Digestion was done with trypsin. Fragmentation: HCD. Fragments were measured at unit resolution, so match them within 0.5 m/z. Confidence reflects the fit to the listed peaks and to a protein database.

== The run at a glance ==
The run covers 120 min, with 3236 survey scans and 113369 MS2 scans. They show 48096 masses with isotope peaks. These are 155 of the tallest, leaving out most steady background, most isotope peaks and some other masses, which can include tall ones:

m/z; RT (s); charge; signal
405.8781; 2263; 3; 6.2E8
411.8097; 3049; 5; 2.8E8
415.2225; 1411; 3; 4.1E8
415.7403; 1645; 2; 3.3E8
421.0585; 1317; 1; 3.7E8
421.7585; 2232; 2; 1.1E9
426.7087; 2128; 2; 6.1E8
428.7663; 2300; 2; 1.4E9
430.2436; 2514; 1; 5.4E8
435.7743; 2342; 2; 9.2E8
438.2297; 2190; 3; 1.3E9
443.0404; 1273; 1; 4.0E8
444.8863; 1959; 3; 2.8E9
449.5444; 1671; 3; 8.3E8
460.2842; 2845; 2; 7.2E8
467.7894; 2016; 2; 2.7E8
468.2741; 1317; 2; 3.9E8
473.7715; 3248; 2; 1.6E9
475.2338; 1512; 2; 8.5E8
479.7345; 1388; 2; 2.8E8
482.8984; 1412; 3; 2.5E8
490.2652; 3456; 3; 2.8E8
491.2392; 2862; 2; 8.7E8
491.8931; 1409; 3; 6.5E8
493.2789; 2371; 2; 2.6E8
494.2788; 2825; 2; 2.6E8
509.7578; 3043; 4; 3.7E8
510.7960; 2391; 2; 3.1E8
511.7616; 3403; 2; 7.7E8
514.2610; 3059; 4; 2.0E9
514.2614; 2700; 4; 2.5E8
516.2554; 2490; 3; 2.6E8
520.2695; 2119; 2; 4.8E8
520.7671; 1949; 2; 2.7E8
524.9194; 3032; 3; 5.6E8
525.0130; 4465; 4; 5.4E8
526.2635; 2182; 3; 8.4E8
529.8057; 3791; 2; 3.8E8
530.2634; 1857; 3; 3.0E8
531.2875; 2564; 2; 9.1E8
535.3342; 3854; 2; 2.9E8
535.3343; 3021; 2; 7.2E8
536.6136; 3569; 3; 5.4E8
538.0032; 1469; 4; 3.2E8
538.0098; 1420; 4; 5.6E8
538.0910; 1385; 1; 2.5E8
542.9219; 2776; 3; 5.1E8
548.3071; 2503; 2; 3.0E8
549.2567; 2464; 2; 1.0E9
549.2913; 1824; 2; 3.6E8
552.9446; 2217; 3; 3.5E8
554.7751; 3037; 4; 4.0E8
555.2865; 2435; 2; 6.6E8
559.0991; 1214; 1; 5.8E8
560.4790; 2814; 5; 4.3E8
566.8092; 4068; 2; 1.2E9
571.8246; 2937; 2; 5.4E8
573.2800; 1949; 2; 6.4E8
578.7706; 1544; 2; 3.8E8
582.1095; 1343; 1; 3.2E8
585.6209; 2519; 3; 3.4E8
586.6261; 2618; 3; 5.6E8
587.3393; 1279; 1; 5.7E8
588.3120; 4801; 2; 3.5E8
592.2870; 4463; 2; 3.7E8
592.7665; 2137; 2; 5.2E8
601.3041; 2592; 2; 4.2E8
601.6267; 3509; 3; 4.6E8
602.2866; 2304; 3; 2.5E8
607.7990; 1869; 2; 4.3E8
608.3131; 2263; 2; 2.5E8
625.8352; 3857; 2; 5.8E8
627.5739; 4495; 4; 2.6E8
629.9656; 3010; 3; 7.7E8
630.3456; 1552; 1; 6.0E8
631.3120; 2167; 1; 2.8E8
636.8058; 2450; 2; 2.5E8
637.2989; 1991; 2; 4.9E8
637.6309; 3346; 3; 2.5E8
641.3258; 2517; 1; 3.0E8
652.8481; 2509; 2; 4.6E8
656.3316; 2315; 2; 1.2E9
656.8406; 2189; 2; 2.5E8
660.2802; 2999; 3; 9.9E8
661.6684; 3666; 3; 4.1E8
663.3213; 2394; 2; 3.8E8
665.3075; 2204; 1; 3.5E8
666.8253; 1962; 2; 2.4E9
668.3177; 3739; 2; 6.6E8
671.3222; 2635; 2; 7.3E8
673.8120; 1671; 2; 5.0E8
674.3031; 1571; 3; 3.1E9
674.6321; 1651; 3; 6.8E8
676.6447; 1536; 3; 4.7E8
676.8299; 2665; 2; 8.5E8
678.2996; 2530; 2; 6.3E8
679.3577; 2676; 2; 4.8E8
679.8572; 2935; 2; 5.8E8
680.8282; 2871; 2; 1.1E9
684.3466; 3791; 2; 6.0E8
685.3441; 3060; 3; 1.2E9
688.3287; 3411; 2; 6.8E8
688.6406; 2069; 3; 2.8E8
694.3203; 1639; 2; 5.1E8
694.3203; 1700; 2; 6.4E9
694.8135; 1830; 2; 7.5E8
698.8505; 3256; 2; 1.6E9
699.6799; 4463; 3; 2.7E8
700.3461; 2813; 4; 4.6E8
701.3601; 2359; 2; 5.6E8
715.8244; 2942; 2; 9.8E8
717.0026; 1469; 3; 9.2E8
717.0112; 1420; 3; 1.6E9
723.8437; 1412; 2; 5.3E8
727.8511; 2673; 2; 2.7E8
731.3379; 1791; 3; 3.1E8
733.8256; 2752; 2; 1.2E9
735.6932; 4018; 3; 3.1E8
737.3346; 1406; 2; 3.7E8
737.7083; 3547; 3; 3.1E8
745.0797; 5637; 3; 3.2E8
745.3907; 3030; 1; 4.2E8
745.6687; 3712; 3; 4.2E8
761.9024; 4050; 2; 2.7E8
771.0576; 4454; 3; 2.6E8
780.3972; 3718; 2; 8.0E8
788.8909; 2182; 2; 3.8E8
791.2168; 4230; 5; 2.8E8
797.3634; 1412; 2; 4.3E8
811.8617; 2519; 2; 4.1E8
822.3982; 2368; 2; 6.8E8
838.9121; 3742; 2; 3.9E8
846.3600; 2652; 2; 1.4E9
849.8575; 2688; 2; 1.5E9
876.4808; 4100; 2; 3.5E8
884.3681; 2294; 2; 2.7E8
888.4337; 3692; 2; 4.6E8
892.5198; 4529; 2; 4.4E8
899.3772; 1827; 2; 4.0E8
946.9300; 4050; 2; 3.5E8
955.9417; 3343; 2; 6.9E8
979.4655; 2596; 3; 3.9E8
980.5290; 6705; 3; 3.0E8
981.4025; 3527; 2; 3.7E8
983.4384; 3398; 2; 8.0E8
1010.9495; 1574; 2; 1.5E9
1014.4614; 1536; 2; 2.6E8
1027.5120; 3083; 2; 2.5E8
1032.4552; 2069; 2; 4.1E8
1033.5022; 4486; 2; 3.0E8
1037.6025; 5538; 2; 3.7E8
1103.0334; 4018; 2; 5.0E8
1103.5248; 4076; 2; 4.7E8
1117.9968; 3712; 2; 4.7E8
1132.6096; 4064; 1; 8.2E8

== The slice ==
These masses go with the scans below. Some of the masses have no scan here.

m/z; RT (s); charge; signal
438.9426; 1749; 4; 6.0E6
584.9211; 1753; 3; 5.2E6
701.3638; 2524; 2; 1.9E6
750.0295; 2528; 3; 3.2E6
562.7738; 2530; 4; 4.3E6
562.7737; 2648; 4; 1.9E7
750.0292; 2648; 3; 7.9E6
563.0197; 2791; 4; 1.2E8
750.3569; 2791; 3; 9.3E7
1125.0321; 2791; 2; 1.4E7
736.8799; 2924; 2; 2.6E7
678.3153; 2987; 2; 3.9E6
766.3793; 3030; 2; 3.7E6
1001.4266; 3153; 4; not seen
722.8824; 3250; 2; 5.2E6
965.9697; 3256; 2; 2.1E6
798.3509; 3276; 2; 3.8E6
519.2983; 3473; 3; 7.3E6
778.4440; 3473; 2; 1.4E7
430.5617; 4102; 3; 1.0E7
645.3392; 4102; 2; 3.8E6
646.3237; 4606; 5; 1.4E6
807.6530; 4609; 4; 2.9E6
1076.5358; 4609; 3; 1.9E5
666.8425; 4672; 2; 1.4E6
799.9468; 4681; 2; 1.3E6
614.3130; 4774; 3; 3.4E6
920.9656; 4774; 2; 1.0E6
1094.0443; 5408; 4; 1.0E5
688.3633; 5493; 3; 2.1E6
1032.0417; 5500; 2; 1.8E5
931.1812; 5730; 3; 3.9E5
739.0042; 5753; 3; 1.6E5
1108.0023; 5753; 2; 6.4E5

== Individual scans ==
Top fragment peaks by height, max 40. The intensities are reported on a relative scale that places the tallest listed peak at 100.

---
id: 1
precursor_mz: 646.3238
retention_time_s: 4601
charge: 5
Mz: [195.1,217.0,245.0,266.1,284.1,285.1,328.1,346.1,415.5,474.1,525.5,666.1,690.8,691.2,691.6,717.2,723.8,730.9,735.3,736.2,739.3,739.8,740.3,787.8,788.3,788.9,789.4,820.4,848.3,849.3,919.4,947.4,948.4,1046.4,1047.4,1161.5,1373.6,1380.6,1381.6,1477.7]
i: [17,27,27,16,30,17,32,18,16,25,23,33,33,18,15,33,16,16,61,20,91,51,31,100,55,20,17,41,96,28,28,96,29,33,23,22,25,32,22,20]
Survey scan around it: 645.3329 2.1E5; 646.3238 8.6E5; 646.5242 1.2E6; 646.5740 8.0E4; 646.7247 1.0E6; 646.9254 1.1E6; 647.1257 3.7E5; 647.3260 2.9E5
Fragment ions: 284.1 y2 +HK, 691.2 y5 +FIF, 346.1 y5^2, 1380.6 y11, 690.8 y11^2, 1477.7 y12 +P, 739.3 y12^2, 787.8 y13^2 +P, 735.3 b6, 848.3 b7 +L, 947.4 b8 +V, 474.1 b8^2, 1161.5 b10 +VD, 266.1 y2-H2O, 717.2 b6-H2O, 1373.6 b12-H2O, 820.4 a7, 525.5 y13^3 or y8^2, 919.4 a8 or y15^2, 1046.4 b9 or b18^2, 736.2 b6 isotope, 849.3 b7 isotope, 948.4 b8 isotope, 1381.6 y11 isotope
Peptide matches:
1. RPC(+57.02)FSSLVVDETYVPPPFSDDKFIFHK: 0.90

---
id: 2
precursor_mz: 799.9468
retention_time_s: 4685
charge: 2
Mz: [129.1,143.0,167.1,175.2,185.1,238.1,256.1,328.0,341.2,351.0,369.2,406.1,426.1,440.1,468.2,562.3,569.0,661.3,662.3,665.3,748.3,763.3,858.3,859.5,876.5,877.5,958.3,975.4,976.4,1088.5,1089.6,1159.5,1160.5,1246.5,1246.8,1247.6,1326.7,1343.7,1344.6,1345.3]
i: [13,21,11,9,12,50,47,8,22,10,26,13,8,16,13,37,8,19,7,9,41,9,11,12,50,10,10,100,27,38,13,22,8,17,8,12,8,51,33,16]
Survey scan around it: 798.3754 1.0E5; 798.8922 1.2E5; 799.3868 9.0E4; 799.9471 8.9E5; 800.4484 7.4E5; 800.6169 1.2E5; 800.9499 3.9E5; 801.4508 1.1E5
Fragment ions: 175.2 y1 +R, 406.1 y4 +SSG, 562.3 y6 +GV, 661.3 y7 +V, 748.3 y8 +S, 876.5 y9 +Q, 975.4 y10 +V, 1088.5 y11 +I, 1159.5 y12 +A, 1246.5 y13 +S, 1343.7 y14 +P, 143.0 b1 +(+43.01)-V, 256.1 b2 +L, 440.1 b4 +PS, 426.1 b8^2, 858.3 y9-H2O, 958.3 y10-NH3, 1326.7 y14-NH3, 238.1 b2-H2O, 662.3 y7 isotope, 877.5 y9 isotope, 976.4 y10 isotope, 1089.6 y11 isotope, 1160.5 y12 isotope, 1344.6 y14 isotope
Peptide matches:
1. (+43.01)-VLPSAIVQSVGVSSGR: 0.85

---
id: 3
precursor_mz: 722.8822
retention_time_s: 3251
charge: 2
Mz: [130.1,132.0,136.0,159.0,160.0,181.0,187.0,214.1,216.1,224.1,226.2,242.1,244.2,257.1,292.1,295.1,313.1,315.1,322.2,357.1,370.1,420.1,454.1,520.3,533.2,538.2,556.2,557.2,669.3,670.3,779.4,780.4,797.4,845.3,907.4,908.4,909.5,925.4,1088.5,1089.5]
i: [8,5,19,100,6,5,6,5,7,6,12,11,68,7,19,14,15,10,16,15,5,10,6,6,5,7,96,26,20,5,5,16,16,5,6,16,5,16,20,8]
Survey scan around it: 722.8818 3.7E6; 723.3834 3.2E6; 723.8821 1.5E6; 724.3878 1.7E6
Fragment ions: 244.2 y2 +PK, 315.1 y3 +A, 556.2 y6 +PGS, 669.3 y7 +L, 797.4 y8 +Q, 925.4 y9 +Q, 187.0 b2 +VS, 520.3 b4 +WF, 130.1 y1-NH3, 226.2 y2-H2O, 538.2 y6-H2O, 779.4 y8-H2O, 780.4 y8-NH3, 907.4 y9-H2O, 908.4 y9-NH3, 557.2 y6 isotope, 670.3 y7 isotope, 909.5 y9-NH3 isotope
Peptide matches:
1. VSWFQQLPGSAPK: 0.99

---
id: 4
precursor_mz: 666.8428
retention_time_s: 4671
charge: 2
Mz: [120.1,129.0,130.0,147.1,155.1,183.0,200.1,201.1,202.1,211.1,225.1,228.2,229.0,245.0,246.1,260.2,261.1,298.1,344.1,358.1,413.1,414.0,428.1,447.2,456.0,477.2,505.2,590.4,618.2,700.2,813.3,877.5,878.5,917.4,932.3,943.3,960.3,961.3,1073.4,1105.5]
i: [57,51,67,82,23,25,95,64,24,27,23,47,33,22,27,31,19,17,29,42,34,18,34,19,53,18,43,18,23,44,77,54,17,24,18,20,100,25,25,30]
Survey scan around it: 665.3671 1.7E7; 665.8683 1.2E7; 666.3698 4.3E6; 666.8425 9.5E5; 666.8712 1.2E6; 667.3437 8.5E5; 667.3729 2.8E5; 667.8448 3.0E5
Fragment ions: 147.1 y1 +K, 260.2 y2 +I, 877.5 y7, 456.0 b3 +(+43.01)-C(+57.02)DH, 700.2 b5 +PF, 813.3 b6 +L, 960.3 b7 +F, 1073.4 b8 +L, 129.0 y1-H2O, 130.0 y1-NH3, 428.1 a3, 932.3 a7, 120.1 Imm-F, 878.5 y7 isotope, 961.3 b7 isotope
Peptide matches:
1. (+43.01)-C(+57.02)DHPFLFLIK: 0.75

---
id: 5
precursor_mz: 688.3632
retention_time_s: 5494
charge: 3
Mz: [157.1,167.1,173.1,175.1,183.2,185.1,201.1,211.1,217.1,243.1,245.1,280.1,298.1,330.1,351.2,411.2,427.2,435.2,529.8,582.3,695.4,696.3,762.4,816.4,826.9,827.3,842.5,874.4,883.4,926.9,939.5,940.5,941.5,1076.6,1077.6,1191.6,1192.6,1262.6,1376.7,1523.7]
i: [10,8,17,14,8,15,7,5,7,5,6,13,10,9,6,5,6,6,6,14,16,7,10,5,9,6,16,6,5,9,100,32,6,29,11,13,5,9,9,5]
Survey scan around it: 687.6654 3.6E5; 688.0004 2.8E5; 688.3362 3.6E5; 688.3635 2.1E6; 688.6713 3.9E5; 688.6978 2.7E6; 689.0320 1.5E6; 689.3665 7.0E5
Fragment ions: 175.1 y1 +R, 435.2 y3 +FI, 582.3 y4 +F, 695.4 y5 +L, 842.5 y6 +F, 939.5 y7 +P, 1076.6 y8 +H, 1191.6 y9 +D, 1262.6 y10 +A, 1376.7 y11 +N, 1523.7 y12 +F, 762.4 y12^2, 826.9 y13^2 +E, 883.4 y14^2 +I, 926.9 y15^2 +S, 211.1 b2 +LP, 298.1 b3 +S, 411.2 b4 +I, 157.1 y1-H2O, 529.8 y8-H2O^2, 874.4 y14-H2O^2, 280.1 b3-H2O, 183.2 a2, 696.3 y5 isotope, 940.5 y7 isotope, 1077.6 y8 isotope, 1192.6 y9 isotope
Peptide matches:
1. LPSIEFNADHPFLFFIR: 0.99

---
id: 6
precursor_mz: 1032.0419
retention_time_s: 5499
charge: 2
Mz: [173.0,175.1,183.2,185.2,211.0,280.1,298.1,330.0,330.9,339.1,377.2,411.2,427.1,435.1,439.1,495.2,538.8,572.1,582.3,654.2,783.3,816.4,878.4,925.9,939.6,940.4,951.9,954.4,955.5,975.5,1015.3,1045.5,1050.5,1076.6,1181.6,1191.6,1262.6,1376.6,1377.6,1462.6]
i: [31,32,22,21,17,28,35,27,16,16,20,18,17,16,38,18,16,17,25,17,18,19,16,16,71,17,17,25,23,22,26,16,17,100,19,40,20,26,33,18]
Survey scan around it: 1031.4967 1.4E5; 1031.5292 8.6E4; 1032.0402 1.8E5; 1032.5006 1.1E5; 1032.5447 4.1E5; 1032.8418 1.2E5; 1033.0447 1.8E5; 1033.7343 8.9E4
Same neutral mass as scan 5, in a different charge state and at about the same time. Shared peaks include that scan's y1, y3, y4, y7, y8, y9, y10 and y11.
Fragment ions: 175.1 y1 +R, 435.1 y3 +FI, 582.3 y4 +F, 939.6 y7 +PFL, 1076.6 y8 +H, 538.8 y8^2, 1191.6 y9 +D, 1262.6 y10 +A, 1376.6 y11 +N, 975.5 y16^2, 211.0 b2 +LP, 298.1 b3 +S, 411.2 b4 +I, 280.1 b3-H2O, 783.3 b7-H2O, 183.2 a2, 940.4 y7 isotope
Peptide matches:
1. LPSIEFNADHPFLFFIR: 0.99

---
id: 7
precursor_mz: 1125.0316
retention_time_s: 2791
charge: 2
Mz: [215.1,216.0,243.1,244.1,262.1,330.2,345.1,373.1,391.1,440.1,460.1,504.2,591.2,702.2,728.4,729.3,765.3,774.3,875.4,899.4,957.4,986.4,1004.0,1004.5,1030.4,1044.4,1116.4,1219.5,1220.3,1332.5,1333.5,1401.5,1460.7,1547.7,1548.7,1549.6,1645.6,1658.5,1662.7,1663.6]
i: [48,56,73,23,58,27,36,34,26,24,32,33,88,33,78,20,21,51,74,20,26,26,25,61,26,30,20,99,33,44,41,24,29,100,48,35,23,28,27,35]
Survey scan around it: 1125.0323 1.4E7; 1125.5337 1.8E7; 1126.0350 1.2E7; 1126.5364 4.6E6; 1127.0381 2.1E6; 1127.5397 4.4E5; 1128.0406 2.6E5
Fragment ions: 262.1 y2 +DK, 391.1 y3 +E, 504.2 y4 +L, 591.2 y5 +S, 728.4 y6 +H, 875.4 y7 +F, 1004.5 y8 +E, 1219.5 y10 +SQ, 1332.5 y11 +L, 1460.7 y12 +K, 1547.7 y13 +S, 774.3 y13^2, 1662.7 y14 +N(+0.98), 1004.0 y17^2 +SQE, 243.1 b2 +IE, 330.2 b3 +S, 702.2 b6 +QEN(+0.98), 1030.4 b9 +SKL, 1658.5 b14, 986.4 y8-H2O, 765.3 y13-H2O^2, 1645.6 y14-NH3, 440.1 b4-H2O, 899.4 b8-H2O, 215.1 a2, 729.3 y6 isotope, 1220.3 y10 isotope, 1333.5 y11 isotope, 1548.7 y13 isotope, 1663.6 y14 isotope
Peptide matches:
1. IESQEN(+0.98)SKLSQEFHSLEDK: 0.99

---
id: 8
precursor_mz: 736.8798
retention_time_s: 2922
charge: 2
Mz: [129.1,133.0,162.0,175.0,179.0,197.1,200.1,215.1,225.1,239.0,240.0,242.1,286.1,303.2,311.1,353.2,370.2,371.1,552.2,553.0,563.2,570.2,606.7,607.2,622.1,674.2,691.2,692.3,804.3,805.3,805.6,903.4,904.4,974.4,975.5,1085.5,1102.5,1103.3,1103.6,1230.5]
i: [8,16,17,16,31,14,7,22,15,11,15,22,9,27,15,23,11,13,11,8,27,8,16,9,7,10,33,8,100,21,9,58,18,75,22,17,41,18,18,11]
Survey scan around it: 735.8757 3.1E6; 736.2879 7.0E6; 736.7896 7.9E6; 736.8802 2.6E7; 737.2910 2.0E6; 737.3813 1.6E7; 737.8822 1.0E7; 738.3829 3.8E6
Fragment ions: 175.0 y1 +R, 303.2 y2 +Q, 563.2 y4 +ME, 691.2 y5 +Q, 804.3 y6 +L, 903.4 y7 +V, 974.4 y8 +A, 1102.5 y9 +Q, 1230.5 y10 +Q, 371.1 b3 +ELQ, 570.2 b5 +QA, 286.1 y2-NH3, 674.2 y5-NH3, 1085.5 y9-NH3, 606.7 y10-H2O^2, 225.1 b2-H2O, 353.2 b3-H2O, 552.2 b5-H2O, 215.1 a2, 692.3 y5 isotope, 805.3 y6 isotope, 904.4 y7 isotope, 975.5 y8 isotope, 1103.3 y9 isotope
Peptide matches:
1. ELQQAVLQMEQR: 0.99

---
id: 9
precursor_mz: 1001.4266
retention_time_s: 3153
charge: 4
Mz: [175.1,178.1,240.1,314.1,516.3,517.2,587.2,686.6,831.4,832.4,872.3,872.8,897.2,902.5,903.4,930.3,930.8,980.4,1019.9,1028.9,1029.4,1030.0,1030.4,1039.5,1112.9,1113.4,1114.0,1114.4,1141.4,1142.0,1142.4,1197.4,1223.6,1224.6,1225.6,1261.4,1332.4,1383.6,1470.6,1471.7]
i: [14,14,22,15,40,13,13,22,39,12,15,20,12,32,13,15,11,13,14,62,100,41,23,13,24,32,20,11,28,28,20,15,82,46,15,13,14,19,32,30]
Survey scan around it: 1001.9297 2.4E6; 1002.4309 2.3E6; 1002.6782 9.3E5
Fragment ions: 175.1 y1 +R, 516.3 y4 +LVE, 831.4 y7 +SLD, 902.5 y8 +A, 1039.5 y9 +H, 1223.6 y11 +PS, 1383.6 y12 +C(+57.02), 1470.6 y13 +S, 872.8 y15^2 +C(+57.02)L, 980.4 y17^2 +TD, 1029.4 y18^2 +P, 686.6 y18^3, 1113.4 y20^2 +PA, 1141.4 y21^2 +G, 1261.4 b11, 1332.4 b12 +A, 1019.9 y18-H2O^2, 240.1 b3-H2O, 517.2 y4 isotope, 832.4 y7 isotope, 903.4 y8 isotope, 1224.6 y11 isotope, 1471.7 y13 isotope
Peptide matches:
1. ASVC(+57.02)TPC(+57.02)HTSC(+57.02)ATC(+57.02)QGPAPTDC(+57.02)LSC(+57.02)PSHASLDLVER: 0.90

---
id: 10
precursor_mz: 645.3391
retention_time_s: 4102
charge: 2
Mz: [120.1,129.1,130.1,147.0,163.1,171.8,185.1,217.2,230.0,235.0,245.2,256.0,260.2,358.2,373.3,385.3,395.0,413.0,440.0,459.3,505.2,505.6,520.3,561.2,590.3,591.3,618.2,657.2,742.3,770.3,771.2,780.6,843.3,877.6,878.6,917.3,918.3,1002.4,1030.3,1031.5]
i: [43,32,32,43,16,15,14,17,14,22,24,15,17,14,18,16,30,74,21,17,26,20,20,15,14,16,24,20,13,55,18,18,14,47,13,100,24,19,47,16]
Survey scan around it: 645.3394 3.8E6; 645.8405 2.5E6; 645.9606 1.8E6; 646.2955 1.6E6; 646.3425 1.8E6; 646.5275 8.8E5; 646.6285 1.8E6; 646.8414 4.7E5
Fragment ions: 147.0 y1 +K, 260.2 y2 +I, 373.3 y3 +L, 520.3 y4 +F, 780.6 y6 +FL, 877.6 y7 +P, 413.0 b3 +C(+57.02)DH, 657.2 b5 +PF, 770.3 b6 +L, 917.3 b7 +F, 459.3 b7^2, 1030.3 b8 +L, 129.1 y1-H2O, 395.0 b3-H2O, 742.3 a6, 1002.4 a8, 120.1 Imm-F, 771.2 b6 isotope, 878.6 y7 isotope, 918.3 b7 isotope, 1031.5 b8 isotope
Peptide matches:
1. C(+57.02)DHPFLFLIK: 0.99

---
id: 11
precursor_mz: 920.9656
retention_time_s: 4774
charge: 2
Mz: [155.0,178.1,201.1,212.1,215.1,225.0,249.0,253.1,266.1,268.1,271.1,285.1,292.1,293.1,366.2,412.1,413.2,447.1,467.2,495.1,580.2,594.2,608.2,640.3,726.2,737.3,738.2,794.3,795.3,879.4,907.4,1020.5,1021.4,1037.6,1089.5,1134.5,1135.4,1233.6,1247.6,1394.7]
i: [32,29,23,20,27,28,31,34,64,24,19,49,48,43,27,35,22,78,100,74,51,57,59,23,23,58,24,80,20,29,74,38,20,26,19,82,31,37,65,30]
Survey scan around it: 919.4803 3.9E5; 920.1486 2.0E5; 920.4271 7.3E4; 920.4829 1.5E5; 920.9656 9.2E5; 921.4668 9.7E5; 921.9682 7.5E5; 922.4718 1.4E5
Fragment ions: 447.1 y3 +HQY, 594.2 y4 +F, 1233.6 y10, 495.1 b4, 608.2 b5 +L, 737.3 b6 +E, 794.3 b7 +G, 907.4 b8 +I, 1020.5 b9 +I, 1134.5 b10 +N, 1247.6 b11 +I, 1394.7 b12 +F, 292.1 y2-H2O, 225.0 b2-H2O, 215.1 a2, 467.2 a4, 879.4 a8, 738.2 b6 isotope, 795.3 b7 isotope, 1021.4 b9 isotope, 1135.4 b10 isotope
Peptide matches:
1. LEDHLEGIINIFHQY: 0.99

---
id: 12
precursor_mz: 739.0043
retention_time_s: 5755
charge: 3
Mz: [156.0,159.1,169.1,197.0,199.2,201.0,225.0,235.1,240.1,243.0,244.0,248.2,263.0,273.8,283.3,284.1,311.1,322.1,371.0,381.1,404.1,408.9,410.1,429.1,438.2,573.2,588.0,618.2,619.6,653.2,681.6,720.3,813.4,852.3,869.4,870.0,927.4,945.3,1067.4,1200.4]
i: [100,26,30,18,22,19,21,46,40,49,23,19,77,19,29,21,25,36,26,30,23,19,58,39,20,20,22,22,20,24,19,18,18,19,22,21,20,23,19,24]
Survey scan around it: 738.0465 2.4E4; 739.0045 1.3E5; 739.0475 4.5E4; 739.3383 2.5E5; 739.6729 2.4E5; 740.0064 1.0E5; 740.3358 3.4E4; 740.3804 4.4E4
Fragment ions: 156.0 y1 +H, 243.0 y2 +S, 429.1 y3 +W, 945.3 y7, 1200.4 y10 +AAL, 263.0 b2 +FD, 410.1 b3 +F, 573.2 b4 +Y, 720.3 b5 +F, 225.0 y2-H2O, 653.2 y5-H2O, 927.4 y7-H2O, 235.1 a2, 159.1 Imm-W
Peptide matches:
1. FDFYFPTPAALC(+57.02)NEIWSH: 0.99

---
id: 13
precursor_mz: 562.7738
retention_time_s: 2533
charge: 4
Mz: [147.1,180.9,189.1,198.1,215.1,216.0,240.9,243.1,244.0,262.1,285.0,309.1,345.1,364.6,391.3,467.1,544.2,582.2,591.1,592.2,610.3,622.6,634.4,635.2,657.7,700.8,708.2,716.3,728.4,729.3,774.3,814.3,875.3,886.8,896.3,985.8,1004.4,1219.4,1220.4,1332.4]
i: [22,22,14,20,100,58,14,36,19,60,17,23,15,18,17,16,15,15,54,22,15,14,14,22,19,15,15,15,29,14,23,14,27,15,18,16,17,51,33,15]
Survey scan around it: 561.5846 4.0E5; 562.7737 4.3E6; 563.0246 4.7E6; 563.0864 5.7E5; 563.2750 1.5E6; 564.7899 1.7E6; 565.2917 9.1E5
Against scan 7, this peptide measures about 0.98 Da lighter. The peaks in common include that scan's y3, y5, y6, y7, y8, y10, y11 and y13^2.
Fragment ions: 147.1 y1 +K, 262.1 y2 +D, 391.3 y3 +E, 591.1 y5 +SL, 728.4 y6 +H, 364.6 y6^2, 875.3 y7 +F, 1004.4 y8 +E, 1219.4 y10 +SQ, 610.3 y10^2, 1332.4 y11 +L, 774.3 y13^2 +SK, 896.3 y15^2 +EN, 243.1 b2 +IE, 622.6 b11^2, 215.1 a2, 592.2 y5 isotope, 729.3 y6 isotope, 1220.4 y10 isotope
Peptide matches:
1. IESQENSKLSQEFHSLEDK: 0.99

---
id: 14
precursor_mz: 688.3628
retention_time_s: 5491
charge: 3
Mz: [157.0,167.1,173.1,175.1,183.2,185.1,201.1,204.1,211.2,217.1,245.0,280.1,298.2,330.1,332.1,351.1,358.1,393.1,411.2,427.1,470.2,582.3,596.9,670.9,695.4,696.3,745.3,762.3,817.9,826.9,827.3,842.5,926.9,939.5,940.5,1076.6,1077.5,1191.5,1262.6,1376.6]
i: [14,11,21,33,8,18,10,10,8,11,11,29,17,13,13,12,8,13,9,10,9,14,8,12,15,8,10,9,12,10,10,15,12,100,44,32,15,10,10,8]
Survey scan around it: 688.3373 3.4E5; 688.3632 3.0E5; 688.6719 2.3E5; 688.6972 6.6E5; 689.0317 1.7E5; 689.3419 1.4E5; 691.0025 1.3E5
The same precursor as scan 5 and at about the same time. Shared peaks include scan 5's y7, y8, y9, y10, y11, y12^2, y13^2 and y15^2.
Fragment ions: 175.1 y1 +R, 582.3 y4 +FFI, 695.4 y5 +L, 842.5 y6 +F, 939.5 y7 +P, 470.2 y7^2, 1076.6 y8 +H, 1191.5 y9 +D, 1262.6 y10 +A, 1376.6 y11 +N, 762.3 y12^2 +F, 827.3 y13^2 +E, 926.9 y15^2 +SI, 211.2 b2 +LP, 298.2 b3 +S, 411.2 b4 +I, 157.0 y1-H2O, 817.9 y13-H2O^2, 280.1 b3-H2O, 393.1 b4-H2O, 183.2 a2, 696.3 y5 isotope, 940.5 y7 isotope, 1077.5 y8 isotope
Peptide matches:
1. LPSIEFNADHPFLFFIR: 0.99

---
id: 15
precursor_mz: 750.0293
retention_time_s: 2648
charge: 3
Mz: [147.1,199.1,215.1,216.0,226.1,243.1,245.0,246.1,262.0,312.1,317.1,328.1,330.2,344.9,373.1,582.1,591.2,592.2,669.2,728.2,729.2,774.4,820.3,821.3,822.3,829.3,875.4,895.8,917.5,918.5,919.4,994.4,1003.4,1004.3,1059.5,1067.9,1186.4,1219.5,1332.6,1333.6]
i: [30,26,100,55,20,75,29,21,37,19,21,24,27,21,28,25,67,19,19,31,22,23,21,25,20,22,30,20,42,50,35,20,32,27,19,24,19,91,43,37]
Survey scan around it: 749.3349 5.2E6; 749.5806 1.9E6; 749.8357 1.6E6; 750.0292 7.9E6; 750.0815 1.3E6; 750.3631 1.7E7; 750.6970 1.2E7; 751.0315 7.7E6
The same neutral mass as scan 13, at another charge, but 2 min later. Recurring here: that scan's y1, y2, y5, y6, y7, y10, y11 and y13^2.
Fragment ions: 147.1 y1 +K, 262.0 y2 +D, 591.2 y5 +SLE, 728.2 y6 +H, 875.4 y7 +F, 1219.5 y10 +SQE, 1332.6 y11 +L, 774.4 y13^2 +SK, 895.8 y15^2 +EN, 1003.4 y17^2 +SQ, 1067.9 y18^2 +E, 243.1 b2 +IE, 330.2 b3 +S, 829.3 b14^2, 245.0 y2-NH3, 373.1 y3-H2O, 312.1 b3-H2O, 820.3 b14-H2O^2, 215.1 a2, 994.4 b17^2 or y17-H2O^2, 1059.5 y18-NH3^2 or y18-H2O^2, 592.2 y5 isotope, 1333.6 y11 isotope
Peptide matches:
1. IESQENSKLSQEFHSLEDK: 0.99

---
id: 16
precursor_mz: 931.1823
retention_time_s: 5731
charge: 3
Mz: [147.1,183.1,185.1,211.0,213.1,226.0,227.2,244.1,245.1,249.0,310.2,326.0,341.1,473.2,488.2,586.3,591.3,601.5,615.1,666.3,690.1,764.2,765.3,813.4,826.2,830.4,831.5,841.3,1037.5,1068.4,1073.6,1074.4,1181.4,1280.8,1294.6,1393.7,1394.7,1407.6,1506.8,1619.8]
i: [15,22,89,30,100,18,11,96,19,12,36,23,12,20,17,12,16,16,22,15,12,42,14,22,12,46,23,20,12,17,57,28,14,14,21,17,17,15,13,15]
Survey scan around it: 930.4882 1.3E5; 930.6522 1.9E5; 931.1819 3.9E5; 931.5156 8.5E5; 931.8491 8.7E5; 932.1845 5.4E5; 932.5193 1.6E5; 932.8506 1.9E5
Fragment ions: 147.1 y1 +K, 244.1 y2 +P, 488.2 y4 +ED, 601.5 y5 +I, 764.2 y6 +Y, 1073.6 y9 +PLV, 213.1 b2 +IV, 326.0 b3 +L, 1506.8 b13, 1619.8 b14 +L, 226.0 y2-H2O, 341.1 y3-H2O, 185.1 a2, 765.3 y6 isotope, 1074.4 y9 isotope
Peptide matches:
1. IVLLNESFHPLNELVPLVYIEDPK: 0.90

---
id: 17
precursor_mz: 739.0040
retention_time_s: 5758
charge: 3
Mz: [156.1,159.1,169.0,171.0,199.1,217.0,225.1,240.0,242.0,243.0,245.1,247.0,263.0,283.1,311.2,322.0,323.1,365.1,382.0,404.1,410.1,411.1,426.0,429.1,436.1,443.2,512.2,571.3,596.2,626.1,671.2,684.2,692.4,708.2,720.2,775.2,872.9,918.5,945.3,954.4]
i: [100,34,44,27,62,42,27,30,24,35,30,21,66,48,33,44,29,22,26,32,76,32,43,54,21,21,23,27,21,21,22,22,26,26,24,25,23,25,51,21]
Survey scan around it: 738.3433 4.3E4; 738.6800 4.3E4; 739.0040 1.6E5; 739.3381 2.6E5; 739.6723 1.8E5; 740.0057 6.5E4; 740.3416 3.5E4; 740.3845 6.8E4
Same precursor as scan 12 and at about the same time. The peaks in common include scan 12's b2, b3, b5, y1, y2, y3 and y7.
Fragment ions: 156.1 y1 +H, 243.0 y2 +S, 429.1 y3 +W, 671.2 y5 +EI, 945.3 y7 +C(+57.02)N, 263.0 b2 +FD, 410.1 b3 +F, 720.2 b5 +YF, 918.5 b7 +PT, 225.1 y2-H2O, 245.1 b2-H2O, 159.1 Imm-W
Peptide matches:
1. FDFYFPTPAALC(+57.02)NEIWSH: 0.99

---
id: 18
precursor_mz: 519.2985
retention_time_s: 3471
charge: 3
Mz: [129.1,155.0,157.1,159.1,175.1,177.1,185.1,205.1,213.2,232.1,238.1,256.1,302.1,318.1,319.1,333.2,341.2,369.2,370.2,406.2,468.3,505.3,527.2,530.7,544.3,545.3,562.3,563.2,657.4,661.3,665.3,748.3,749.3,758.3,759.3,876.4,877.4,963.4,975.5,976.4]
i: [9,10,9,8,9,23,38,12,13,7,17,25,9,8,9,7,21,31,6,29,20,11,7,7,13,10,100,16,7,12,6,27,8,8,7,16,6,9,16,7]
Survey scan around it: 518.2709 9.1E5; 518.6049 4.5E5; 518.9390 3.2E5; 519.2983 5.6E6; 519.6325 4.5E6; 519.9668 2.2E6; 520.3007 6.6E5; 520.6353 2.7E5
Against scan 2, the neutral mass is about 43.01 Da lighter. Shared peaks include scan 2's y1, y4, y6, y7, y8, y9 and y10. Shifted by that mass: scan 2's b2 to 213.2.
Fragment ions: 175.1 y1 +R, 232.1 y2 +G, 319.1 y3 +S, 406.2 y4 +S, 505.3 y5 +V, 562.3 y6 +G, 661.3 y7 +V, 748.3 y8 +S, 876.4 y9 +Q, 975.5 y10 +V, 213.2 b2 +VL, 468.3 b5 +PSA, 157.1 y1-H2O, 302.1 y3-NH3, 544.3 y6-H2O, 185.1 a2, 369.2 a4, 563.2 y6 isotope, 749.3 y8 isotope, 976.4 y10 isotope
Peptide matches:
1. VLPSAIVQSVGVSSGR: 0.99

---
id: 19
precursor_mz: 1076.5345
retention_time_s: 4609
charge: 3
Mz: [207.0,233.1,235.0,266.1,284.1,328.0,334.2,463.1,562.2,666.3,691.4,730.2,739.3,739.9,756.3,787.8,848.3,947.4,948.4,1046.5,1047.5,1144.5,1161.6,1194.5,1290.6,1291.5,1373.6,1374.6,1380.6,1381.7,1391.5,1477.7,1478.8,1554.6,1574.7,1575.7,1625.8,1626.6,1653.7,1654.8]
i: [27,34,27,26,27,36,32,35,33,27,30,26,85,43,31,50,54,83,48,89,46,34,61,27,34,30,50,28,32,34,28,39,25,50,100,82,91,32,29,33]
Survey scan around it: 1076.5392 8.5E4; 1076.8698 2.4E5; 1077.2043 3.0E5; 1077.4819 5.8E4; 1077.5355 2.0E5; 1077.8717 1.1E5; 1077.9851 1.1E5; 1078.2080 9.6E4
Same neutral mass as scan 1, at another charge and at about the same time. The peaks in common include that scan's b8, b10, y2, y5, y11, y12, y12^2 and y13^2.
Fragment ions: 284.1 y2 +HK, 691.4 y5 +FIF, 1380.6 y11, 1477.7 y12 +P, 739.3 y12^2, 1574.7 y13 +P, 787.8 y13^2, 848.3 b7, 947.4 b8 +V, 1161.6 b10 +VD, 1391.5 b12 +ET, 1554.6 b13 +Y, 1653.7 b14 +V, 266.1 y2-H2O, 1373.6 b12-H2O, 1046.5 b9 or b18^2, 1290.6 y22^2 or b11, 948.4 b8 isotope, 1381.7 y11 isotope, 1478.8 y12 isotope, 1575.7 y13 isotope, 1654.8 b14 isotope
Peptide matches:
1. RPC(+57.02)FSSLVVDETYVPPPFSDDKFIFHK: 0.90

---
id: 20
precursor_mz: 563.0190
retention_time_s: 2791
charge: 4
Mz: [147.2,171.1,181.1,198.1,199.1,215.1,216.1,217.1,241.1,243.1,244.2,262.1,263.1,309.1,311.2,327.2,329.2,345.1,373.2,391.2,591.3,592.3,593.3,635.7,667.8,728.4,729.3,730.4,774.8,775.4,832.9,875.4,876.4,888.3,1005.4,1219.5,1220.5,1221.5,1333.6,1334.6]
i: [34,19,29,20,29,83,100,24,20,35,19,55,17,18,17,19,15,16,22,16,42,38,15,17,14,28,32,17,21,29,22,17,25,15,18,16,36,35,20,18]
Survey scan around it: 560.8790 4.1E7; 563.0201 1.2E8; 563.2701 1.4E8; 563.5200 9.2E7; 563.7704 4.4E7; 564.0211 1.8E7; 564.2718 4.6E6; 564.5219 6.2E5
Same neutral mass as scan 7, in a different charge state and at about the same time. A modification may sit on another residue here, which would move the fragments between the two sites. Recurring here: scan 7's b2, y2, y3, y5, y6 and y7.
Fragment ions: 147.2 y1 +K, 262.1 y2 +D, 391.2 y3 +E, 591.3 y5 +SL, 728.4 y6 +H, 875.4 y7 +F, 1220.5 y10 +SQ(+0.98)E, 1333.6 y11 +L, 667.8 y11^2, 775.4 y13^2 +SK, 243.1 b2 +IE, 373.2 y3-H2O, 215.1 a2, 1221.5 y10 isotope, 1334.6 y11 isotope
Peptide matches:
1. IESQENSKLSQ(+0.98)EFHSLEDK: 0.55
2. IESQEN(+0.98)SKLSQEFHSLEDK: 0.10
3. IESQ(+0.98)ENSKLSQEFHSLEDK: 0.05
The site of the modification is ambiguous.

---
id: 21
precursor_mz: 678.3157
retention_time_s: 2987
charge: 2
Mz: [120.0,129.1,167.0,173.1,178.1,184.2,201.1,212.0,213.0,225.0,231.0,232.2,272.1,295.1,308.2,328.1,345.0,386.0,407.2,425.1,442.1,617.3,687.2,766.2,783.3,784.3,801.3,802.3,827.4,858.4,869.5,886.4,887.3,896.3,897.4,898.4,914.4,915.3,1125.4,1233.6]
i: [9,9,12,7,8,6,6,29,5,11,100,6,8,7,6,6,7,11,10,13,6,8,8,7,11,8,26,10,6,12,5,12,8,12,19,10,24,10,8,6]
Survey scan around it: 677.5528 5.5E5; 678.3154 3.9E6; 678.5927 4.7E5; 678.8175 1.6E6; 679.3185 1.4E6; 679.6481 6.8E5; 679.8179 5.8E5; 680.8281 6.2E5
Fragment ions: 231.0 y2 +PD, 345.0 y3 +N, 442.1 y4 +P, 225.0 b2 +HS, 687.2 b6, 801.3 b7 +N, 914.4 b8 +L, 1125.4 b10 +PN, 328.1 y3-NH3, 766.2 y7-H2O, 308.2 b3-H2O, 407.2 b4-H2O, 783.3 b7-H2O, 896.3 b8-H2O, 897.4 b8-NH3, 886.4 a8, 425.1 b4 or y4-NH3, 120.0 Imm-F, 802.3 b7 isotope, 898.4 b8-NH3 isotope, 915.3 b8 isotope
Peptide matches:
1. HSTVFDNLPNPD: 0.99

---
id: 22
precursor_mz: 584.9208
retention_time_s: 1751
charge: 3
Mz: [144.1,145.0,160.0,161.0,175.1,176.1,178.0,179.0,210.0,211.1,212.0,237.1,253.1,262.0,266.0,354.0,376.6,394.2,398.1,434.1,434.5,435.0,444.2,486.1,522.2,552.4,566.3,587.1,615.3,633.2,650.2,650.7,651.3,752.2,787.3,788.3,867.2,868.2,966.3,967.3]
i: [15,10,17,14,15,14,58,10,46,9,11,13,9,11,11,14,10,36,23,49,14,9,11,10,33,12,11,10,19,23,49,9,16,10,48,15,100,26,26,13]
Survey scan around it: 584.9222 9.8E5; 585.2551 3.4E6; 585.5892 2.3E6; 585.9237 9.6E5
Fragment ions: 175.1 y1 +R, 522.2 y4 +AFE, 650.2 y5 +Q, 787.3 y6 +H, 394.2 y6^2, 444.2 y7^2 +V, 486.1 b4, 615.3 b5 +E, 752.2 b6 +H, 376.6 b6^2, 867.2 b7 +D, 434.1 b7^2, 966.3 b8 +V, 552.4 b9^2 +H, 633.2 y5-NH3, 788.3 y6 isotope, 868.2 b7 isotope, 967.3 b8 isotope
Peptide matches:
1. C(+39.99)RGEEHDVHQAFER: 0.70

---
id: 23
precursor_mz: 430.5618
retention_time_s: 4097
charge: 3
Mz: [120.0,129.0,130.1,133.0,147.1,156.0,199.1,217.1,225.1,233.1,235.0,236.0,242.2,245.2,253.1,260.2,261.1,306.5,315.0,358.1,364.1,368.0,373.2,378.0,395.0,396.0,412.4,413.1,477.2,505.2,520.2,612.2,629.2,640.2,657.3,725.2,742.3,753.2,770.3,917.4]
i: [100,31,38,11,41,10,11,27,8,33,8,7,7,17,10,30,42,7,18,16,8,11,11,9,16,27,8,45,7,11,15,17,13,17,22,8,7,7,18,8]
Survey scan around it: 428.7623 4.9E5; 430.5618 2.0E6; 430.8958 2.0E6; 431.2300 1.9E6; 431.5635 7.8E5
The same neutral mass as scan 10, at another charge and at about the same time. The peaks in common include that scan's b3, b5, b6, b7, y1, y2, y3 and y4.
Fragment ions: 147.1 y1 +K, 260.2 y2 +I, 373.2 y3 +L, 520.2 y4 +F, 413.1 b3 +C(+57.02)DH, 657.3 b5 +PF, 770.3 b6 +L, 917.4 b7 +F, 129.0 y1-H2O, 130.1 y1-NH3, 242.2 y2-H2O, 395.0 b3-H2O, 133.0 a1, 742.3 a6, 120.0 Imm-F
Peptide matches:
1. C(+57.02)DHPFLFLIK: 0.99

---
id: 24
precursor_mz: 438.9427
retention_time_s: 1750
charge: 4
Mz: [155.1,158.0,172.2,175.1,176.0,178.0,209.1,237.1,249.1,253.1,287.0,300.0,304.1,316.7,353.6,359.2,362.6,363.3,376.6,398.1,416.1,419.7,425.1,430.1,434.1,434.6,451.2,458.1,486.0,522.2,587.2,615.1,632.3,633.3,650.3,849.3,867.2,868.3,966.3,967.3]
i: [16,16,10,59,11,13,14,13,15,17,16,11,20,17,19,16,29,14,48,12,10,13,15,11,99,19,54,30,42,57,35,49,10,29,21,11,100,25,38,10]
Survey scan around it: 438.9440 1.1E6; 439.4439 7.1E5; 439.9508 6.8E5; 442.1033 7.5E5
Fragment ions: 175.1 y1 +R, 304.1 y2 +E, 451.2 y3 +F, 522.2 y4 +A, 650.3 y5 +Q, 300.0 b2 +C(+39.99)R, 486.0 b4 +GE, 615.1 b5 +E, 376.6 b6^2 +H, 867.2 b7 +D, 434.1 b7^2, 966.3 b8 +V, 158.0 y1-NH3, 632.3 y5-H2O, 633.3 y5-NH3, 425.1 b7-H2O^2, 458.1 a4, 587.2 a5, 868.3 b7 isotope, 967.3 b8 isotope
Peptide matches:
1. C(+39.99)RGEEHDVHQAFER: 0.70

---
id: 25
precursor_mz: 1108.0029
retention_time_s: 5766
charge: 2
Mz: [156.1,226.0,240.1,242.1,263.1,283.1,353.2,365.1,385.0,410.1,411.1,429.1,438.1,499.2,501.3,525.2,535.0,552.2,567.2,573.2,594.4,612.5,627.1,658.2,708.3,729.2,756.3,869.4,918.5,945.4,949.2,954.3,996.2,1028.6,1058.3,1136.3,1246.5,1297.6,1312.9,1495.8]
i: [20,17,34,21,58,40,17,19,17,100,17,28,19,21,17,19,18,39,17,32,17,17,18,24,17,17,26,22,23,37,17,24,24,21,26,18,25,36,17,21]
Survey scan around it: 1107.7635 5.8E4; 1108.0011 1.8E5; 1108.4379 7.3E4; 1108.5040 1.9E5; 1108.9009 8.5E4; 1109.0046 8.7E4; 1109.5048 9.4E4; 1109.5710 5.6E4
The same neutral mass as scan 12, in a different charge state and at about the same time. Recurring here: that scan's b2, b3, b4, y1, y3 and y7.
Fragment ions: 156.1 y1 +H, 429.1 y3 +WS, 945.4 y7, 1058.3 y8 +L, 1297.6 y11 +PAA, 1495.8 y13 +PT, 263.1 b2 +FD, 410.1 b3 +F, 573.2 b4 +Y, 918.5 b7 +FPT, 226.0 y2-NH3, 525.2 y4-NH3, 411.1 b3 isotope
Peptide matches:
1. FDFYFPTPAALC(+57.02)NEIWSH: 0.99

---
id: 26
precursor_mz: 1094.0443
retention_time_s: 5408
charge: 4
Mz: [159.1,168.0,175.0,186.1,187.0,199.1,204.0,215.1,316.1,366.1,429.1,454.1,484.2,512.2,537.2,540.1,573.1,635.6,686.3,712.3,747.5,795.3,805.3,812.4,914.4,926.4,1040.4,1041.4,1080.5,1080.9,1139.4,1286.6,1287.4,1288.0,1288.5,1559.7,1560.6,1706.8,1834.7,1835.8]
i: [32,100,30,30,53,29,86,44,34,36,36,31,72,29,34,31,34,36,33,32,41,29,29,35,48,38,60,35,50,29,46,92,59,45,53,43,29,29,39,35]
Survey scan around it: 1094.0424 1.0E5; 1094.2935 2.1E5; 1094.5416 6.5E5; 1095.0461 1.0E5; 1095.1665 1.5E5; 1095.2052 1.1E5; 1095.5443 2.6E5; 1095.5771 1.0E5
Fragment ions: 175.0 y1 +R, 484.2 y4 +HTA, 712.3 y6 +EV, 1040.4 y9 +DNV, 1139.4 y10 +V, 1286.6 y11 +F, 1559.7 y13 +SW, 1706.8 y14 +F, 1834.7 y15 +Q, 1080.5 y18^2 +PEV, 1288.0 y22^2, 215.1 b2 +TL, 316.1 b3 +T, 429.1 b4 +I, 573.1 b6 +SG, 187.0 a2, 159.1 Imm-W, 1041.4 y9 isotope, 1287.4 y11 isotope, 1560.6 y13 isotope, 1835.8 y15 isotope
Peptide matches:
1. TLTISGKPEVTC(+57.02)VVVDVGQDDPEVQFSWFVDNVEVHTAR: 0.90

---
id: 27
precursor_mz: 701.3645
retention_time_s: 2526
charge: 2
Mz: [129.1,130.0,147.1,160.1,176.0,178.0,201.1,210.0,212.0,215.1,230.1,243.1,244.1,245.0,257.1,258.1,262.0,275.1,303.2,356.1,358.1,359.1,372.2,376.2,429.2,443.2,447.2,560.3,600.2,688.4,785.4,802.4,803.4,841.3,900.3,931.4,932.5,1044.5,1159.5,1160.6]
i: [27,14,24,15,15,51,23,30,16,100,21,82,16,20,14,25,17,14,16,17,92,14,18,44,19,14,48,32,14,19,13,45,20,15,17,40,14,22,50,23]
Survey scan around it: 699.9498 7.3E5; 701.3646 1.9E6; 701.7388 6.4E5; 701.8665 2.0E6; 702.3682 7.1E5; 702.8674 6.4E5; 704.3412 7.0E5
Fragment ions: 147.1 y1 +K, 275.1 y2 +Q, 376.2 y3 +T, 447.2 y4 +A, 560.3 y5 +L, 688.4 y6 +Q, 802.4 y7 +N, 931.4 y8 +E, 1044.5 y9 +L, 1159.5 y10 +D, 243.1 b2 +LE, 358.1 b3 +D, 600.2 b5 +LE, 129.1 y1-H2O, 257.1 y2-H2O, 258.1 y2-NH3, 429.2 y4-H2O, 785.4 y7-NH3, 215.1 a2, 443.2 a4, 803.4 y7 isotope, 932.5 y8 isotope, 1160.6 y10 isotope
Peptide matches:
1. LEDLENQLATQK: 0.99

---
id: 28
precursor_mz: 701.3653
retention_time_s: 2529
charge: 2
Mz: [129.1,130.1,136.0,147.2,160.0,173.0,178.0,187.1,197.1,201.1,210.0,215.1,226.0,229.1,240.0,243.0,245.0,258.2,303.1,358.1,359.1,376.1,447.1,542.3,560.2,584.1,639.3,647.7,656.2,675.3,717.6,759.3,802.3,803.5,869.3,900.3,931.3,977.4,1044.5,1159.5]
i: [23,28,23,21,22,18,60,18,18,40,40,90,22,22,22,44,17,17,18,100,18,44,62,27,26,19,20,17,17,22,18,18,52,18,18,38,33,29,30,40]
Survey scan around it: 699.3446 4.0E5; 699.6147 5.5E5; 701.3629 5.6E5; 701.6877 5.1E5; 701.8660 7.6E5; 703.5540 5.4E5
Same precursor as scan 27 and at about the same time. Shared peaks include scan 27's y1, y3, y4, y5, y7, y8, y9 and y10.
Fragment ions: 147.2 y1 +K, 376.1 y3 +TQ, 447.1 y4 +A, 560.2 y5 +L, 802.3 y7 +NQ, 931.3 y8 +E, 1044.5 y9 +L, 1159.5 y10 +D, 243.0 b2 +LE, 358.1 b3 +D, 542.3 y5-H2O, 226.0 b2-NH3, 215.1 a2, 803.5 y7 isotope
Peptide matches:
1. LEDLENQLATQK: 0.99

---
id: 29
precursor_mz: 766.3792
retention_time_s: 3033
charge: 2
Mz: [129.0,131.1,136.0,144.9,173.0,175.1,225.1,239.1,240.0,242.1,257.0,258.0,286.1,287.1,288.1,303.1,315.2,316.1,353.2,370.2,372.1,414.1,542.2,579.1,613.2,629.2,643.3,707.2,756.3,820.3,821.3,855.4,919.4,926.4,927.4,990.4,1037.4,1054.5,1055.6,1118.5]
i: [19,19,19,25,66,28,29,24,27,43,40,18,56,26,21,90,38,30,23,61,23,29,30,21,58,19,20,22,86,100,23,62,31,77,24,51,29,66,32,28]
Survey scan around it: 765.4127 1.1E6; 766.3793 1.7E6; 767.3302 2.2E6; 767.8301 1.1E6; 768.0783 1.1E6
Fragment ions: 175.1 y1 +R, 303.1 y2 +Q, 579.1 y4 +M(+15.99)E, 707.2 y5 +Q, 820.3 y6 +L, 919.4 y7 +V, 990.4 y8 +A, 1118.5 y9 +Q, 173.0 b1 +(+43.01)-E, 286.1 b2 +L, 414.1 b3 +Q, 542.2 b4 +Q, 613.2 b5 +A, 144.9 a1, 821.3 y6 isotope
Peptide matches:
1. (+43.01)-ELQQAVLQM(+15.99)EQR: 0.90

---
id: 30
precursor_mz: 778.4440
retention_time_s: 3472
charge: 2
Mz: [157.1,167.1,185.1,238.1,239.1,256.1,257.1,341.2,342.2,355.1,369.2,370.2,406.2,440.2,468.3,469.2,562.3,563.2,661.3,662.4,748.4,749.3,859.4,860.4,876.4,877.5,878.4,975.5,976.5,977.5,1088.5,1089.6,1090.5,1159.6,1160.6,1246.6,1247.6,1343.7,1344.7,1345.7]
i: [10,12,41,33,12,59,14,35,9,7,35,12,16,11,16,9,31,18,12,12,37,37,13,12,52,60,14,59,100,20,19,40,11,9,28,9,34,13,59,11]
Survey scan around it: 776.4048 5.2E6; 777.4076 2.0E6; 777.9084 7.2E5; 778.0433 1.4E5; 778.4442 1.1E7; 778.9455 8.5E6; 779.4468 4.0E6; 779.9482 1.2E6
The same neutral mass as scan 18, at another charge and at about the same time. The peaks in common include scan 18's b5, y4, y6, y7, y8, y9 and y10.
Fragment ions: 406.2 y4, 562.3 y6 +GV, 661.3 y7 +V, 748.4 y8 +S, 876.4 y9 +Q, 975.5 y10 +V, 1088.5 y11 +I, 1159.6 y12 +A, 1246.6 y13 +S, 1343.7 y14 +P, 468.3 b5, 157.1 y1-H2O, 859.4 y9-NH3, 877.5 b9-H2O, 976.5 b10-H2O, 185.1 a2, 369.2 a4, 440.2 a5, 878.4 b9-H2O isotope, 977.5 b10-H2O isotope
Peptide matches:
1. VLPSAIVQSVGVSSGR: 0.99

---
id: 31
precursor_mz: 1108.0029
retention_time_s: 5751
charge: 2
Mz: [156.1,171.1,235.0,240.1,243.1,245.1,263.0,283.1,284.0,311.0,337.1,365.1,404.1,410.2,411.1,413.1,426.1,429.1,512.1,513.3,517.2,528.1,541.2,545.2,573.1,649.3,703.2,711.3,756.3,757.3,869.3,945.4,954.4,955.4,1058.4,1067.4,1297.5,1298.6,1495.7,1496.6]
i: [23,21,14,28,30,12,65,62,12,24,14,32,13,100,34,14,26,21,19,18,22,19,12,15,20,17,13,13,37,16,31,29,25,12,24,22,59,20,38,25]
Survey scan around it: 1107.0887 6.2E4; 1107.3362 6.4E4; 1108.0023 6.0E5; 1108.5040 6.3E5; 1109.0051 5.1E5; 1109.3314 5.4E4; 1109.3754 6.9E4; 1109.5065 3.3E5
The same precursor as scan 25 and at about the same time. The peaks in common include that scan's b3, b4, y1, y3, y7, y8, y11 and y13.
Fragment ions: 156.1 y1 +H, 243.1 y2 +S, 429.1 y3 +W, 945.4 y7, 1058.4 y8 +L, 1297.5 y11 +PAA, 649.3 y11^2, 1495.7 y13 +PT, 263.0 b2 +FD, 410.2 b3 +F, 573.1 b4 +Y, 245.1 b2-H2O, 235.0 a2, 545.2 a4, 411.1 b3 isotope, 1298.6 y11 isotope, 1496.6 y13 isotope
Peptide matches:
1. FDFYFPTPAALC(+57.02)NEIWSH: 0.99

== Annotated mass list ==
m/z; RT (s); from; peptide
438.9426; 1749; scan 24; C(+39.99)RGEEHDVHQAFER (uncertain)
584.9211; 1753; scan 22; C(+39.99)RGEEHDVHQAFER (uncertain)
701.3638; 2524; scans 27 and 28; LEDLENQLATQK
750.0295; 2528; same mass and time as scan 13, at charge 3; IESQENSKLSQEFHSLEDK
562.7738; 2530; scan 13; IESQENSKLSQEFHSLEDK
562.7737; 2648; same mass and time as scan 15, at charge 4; IESQENSKLSQEFHSLEDK
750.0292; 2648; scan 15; IESQENSKLSQEFHSLEDK
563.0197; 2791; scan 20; IESQENSKLSQ(+0.98)EFHSLEDK (uncertain)
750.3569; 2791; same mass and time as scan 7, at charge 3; IESQEN(+0.98)SKLSQEFHSLEDK
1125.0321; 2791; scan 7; IESQEN(+0.98)SKLSQEFHSLEDK
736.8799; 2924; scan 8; ELQQAVLQMEQR
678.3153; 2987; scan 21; HSTVFDNLPNPD
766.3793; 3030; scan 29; (+43.01)-ELQQAVLQM(+15.99)EQR
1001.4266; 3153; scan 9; ASVC(+57.02)TPC(+57.02)HTSC(+57.02)ATC(+57.02)QGPAPTDC(+57.02)LSC(+57.02)PSHASLDLVER
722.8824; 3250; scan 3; VSWFQQLPGSAPK
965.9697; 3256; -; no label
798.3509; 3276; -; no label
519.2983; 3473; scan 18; VLPSAIVQSVGVSSGR
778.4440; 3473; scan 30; VLPSAIVQSVGVSSGR
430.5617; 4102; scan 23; C(+57.02)DHPFLFLIK
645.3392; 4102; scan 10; C(+57.02)DHPFLFLIK
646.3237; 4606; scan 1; RPC(+57.02)FSSLVVDETYVPPPFSDDKFIFHK
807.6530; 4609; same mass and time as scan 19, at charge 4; RPC(+57.02)FSSLVVDETYVPPPFSDDKFIFHK
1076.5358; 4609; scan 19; RPC(+57.02)FSSLVVDETYVPPPFSDDKFIFHK
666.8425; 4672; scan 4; (+43.01)-C(+57.02)DHPFLFLIK (uncertain)
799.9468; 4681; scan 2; (+43.01)-VLPSAIVQSVGVSSGR
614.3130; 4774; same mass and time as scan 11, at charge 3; LEDHLEGIINIFHQY
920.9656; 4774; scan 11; LEDHLEGIINIFHQY
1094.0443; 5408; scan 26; TLTISGKPEVTC(+57.02)VVVDVGQDDPEVQFSWFVDNVEVHTAR
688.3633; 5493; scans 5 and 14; LPSIEFNADHPFLFFIR
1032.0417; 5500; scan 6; LPSIEFNADHPFLFFIR
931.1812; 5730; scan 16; IVLLNESFHPLNELVPLVYIEDPK
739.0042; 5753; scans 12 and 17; FDFYFPTPAALC(+57.02)NEIWSH
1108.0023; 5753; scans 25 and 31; FDFYFPTPAALC(+57.02)NEIWSH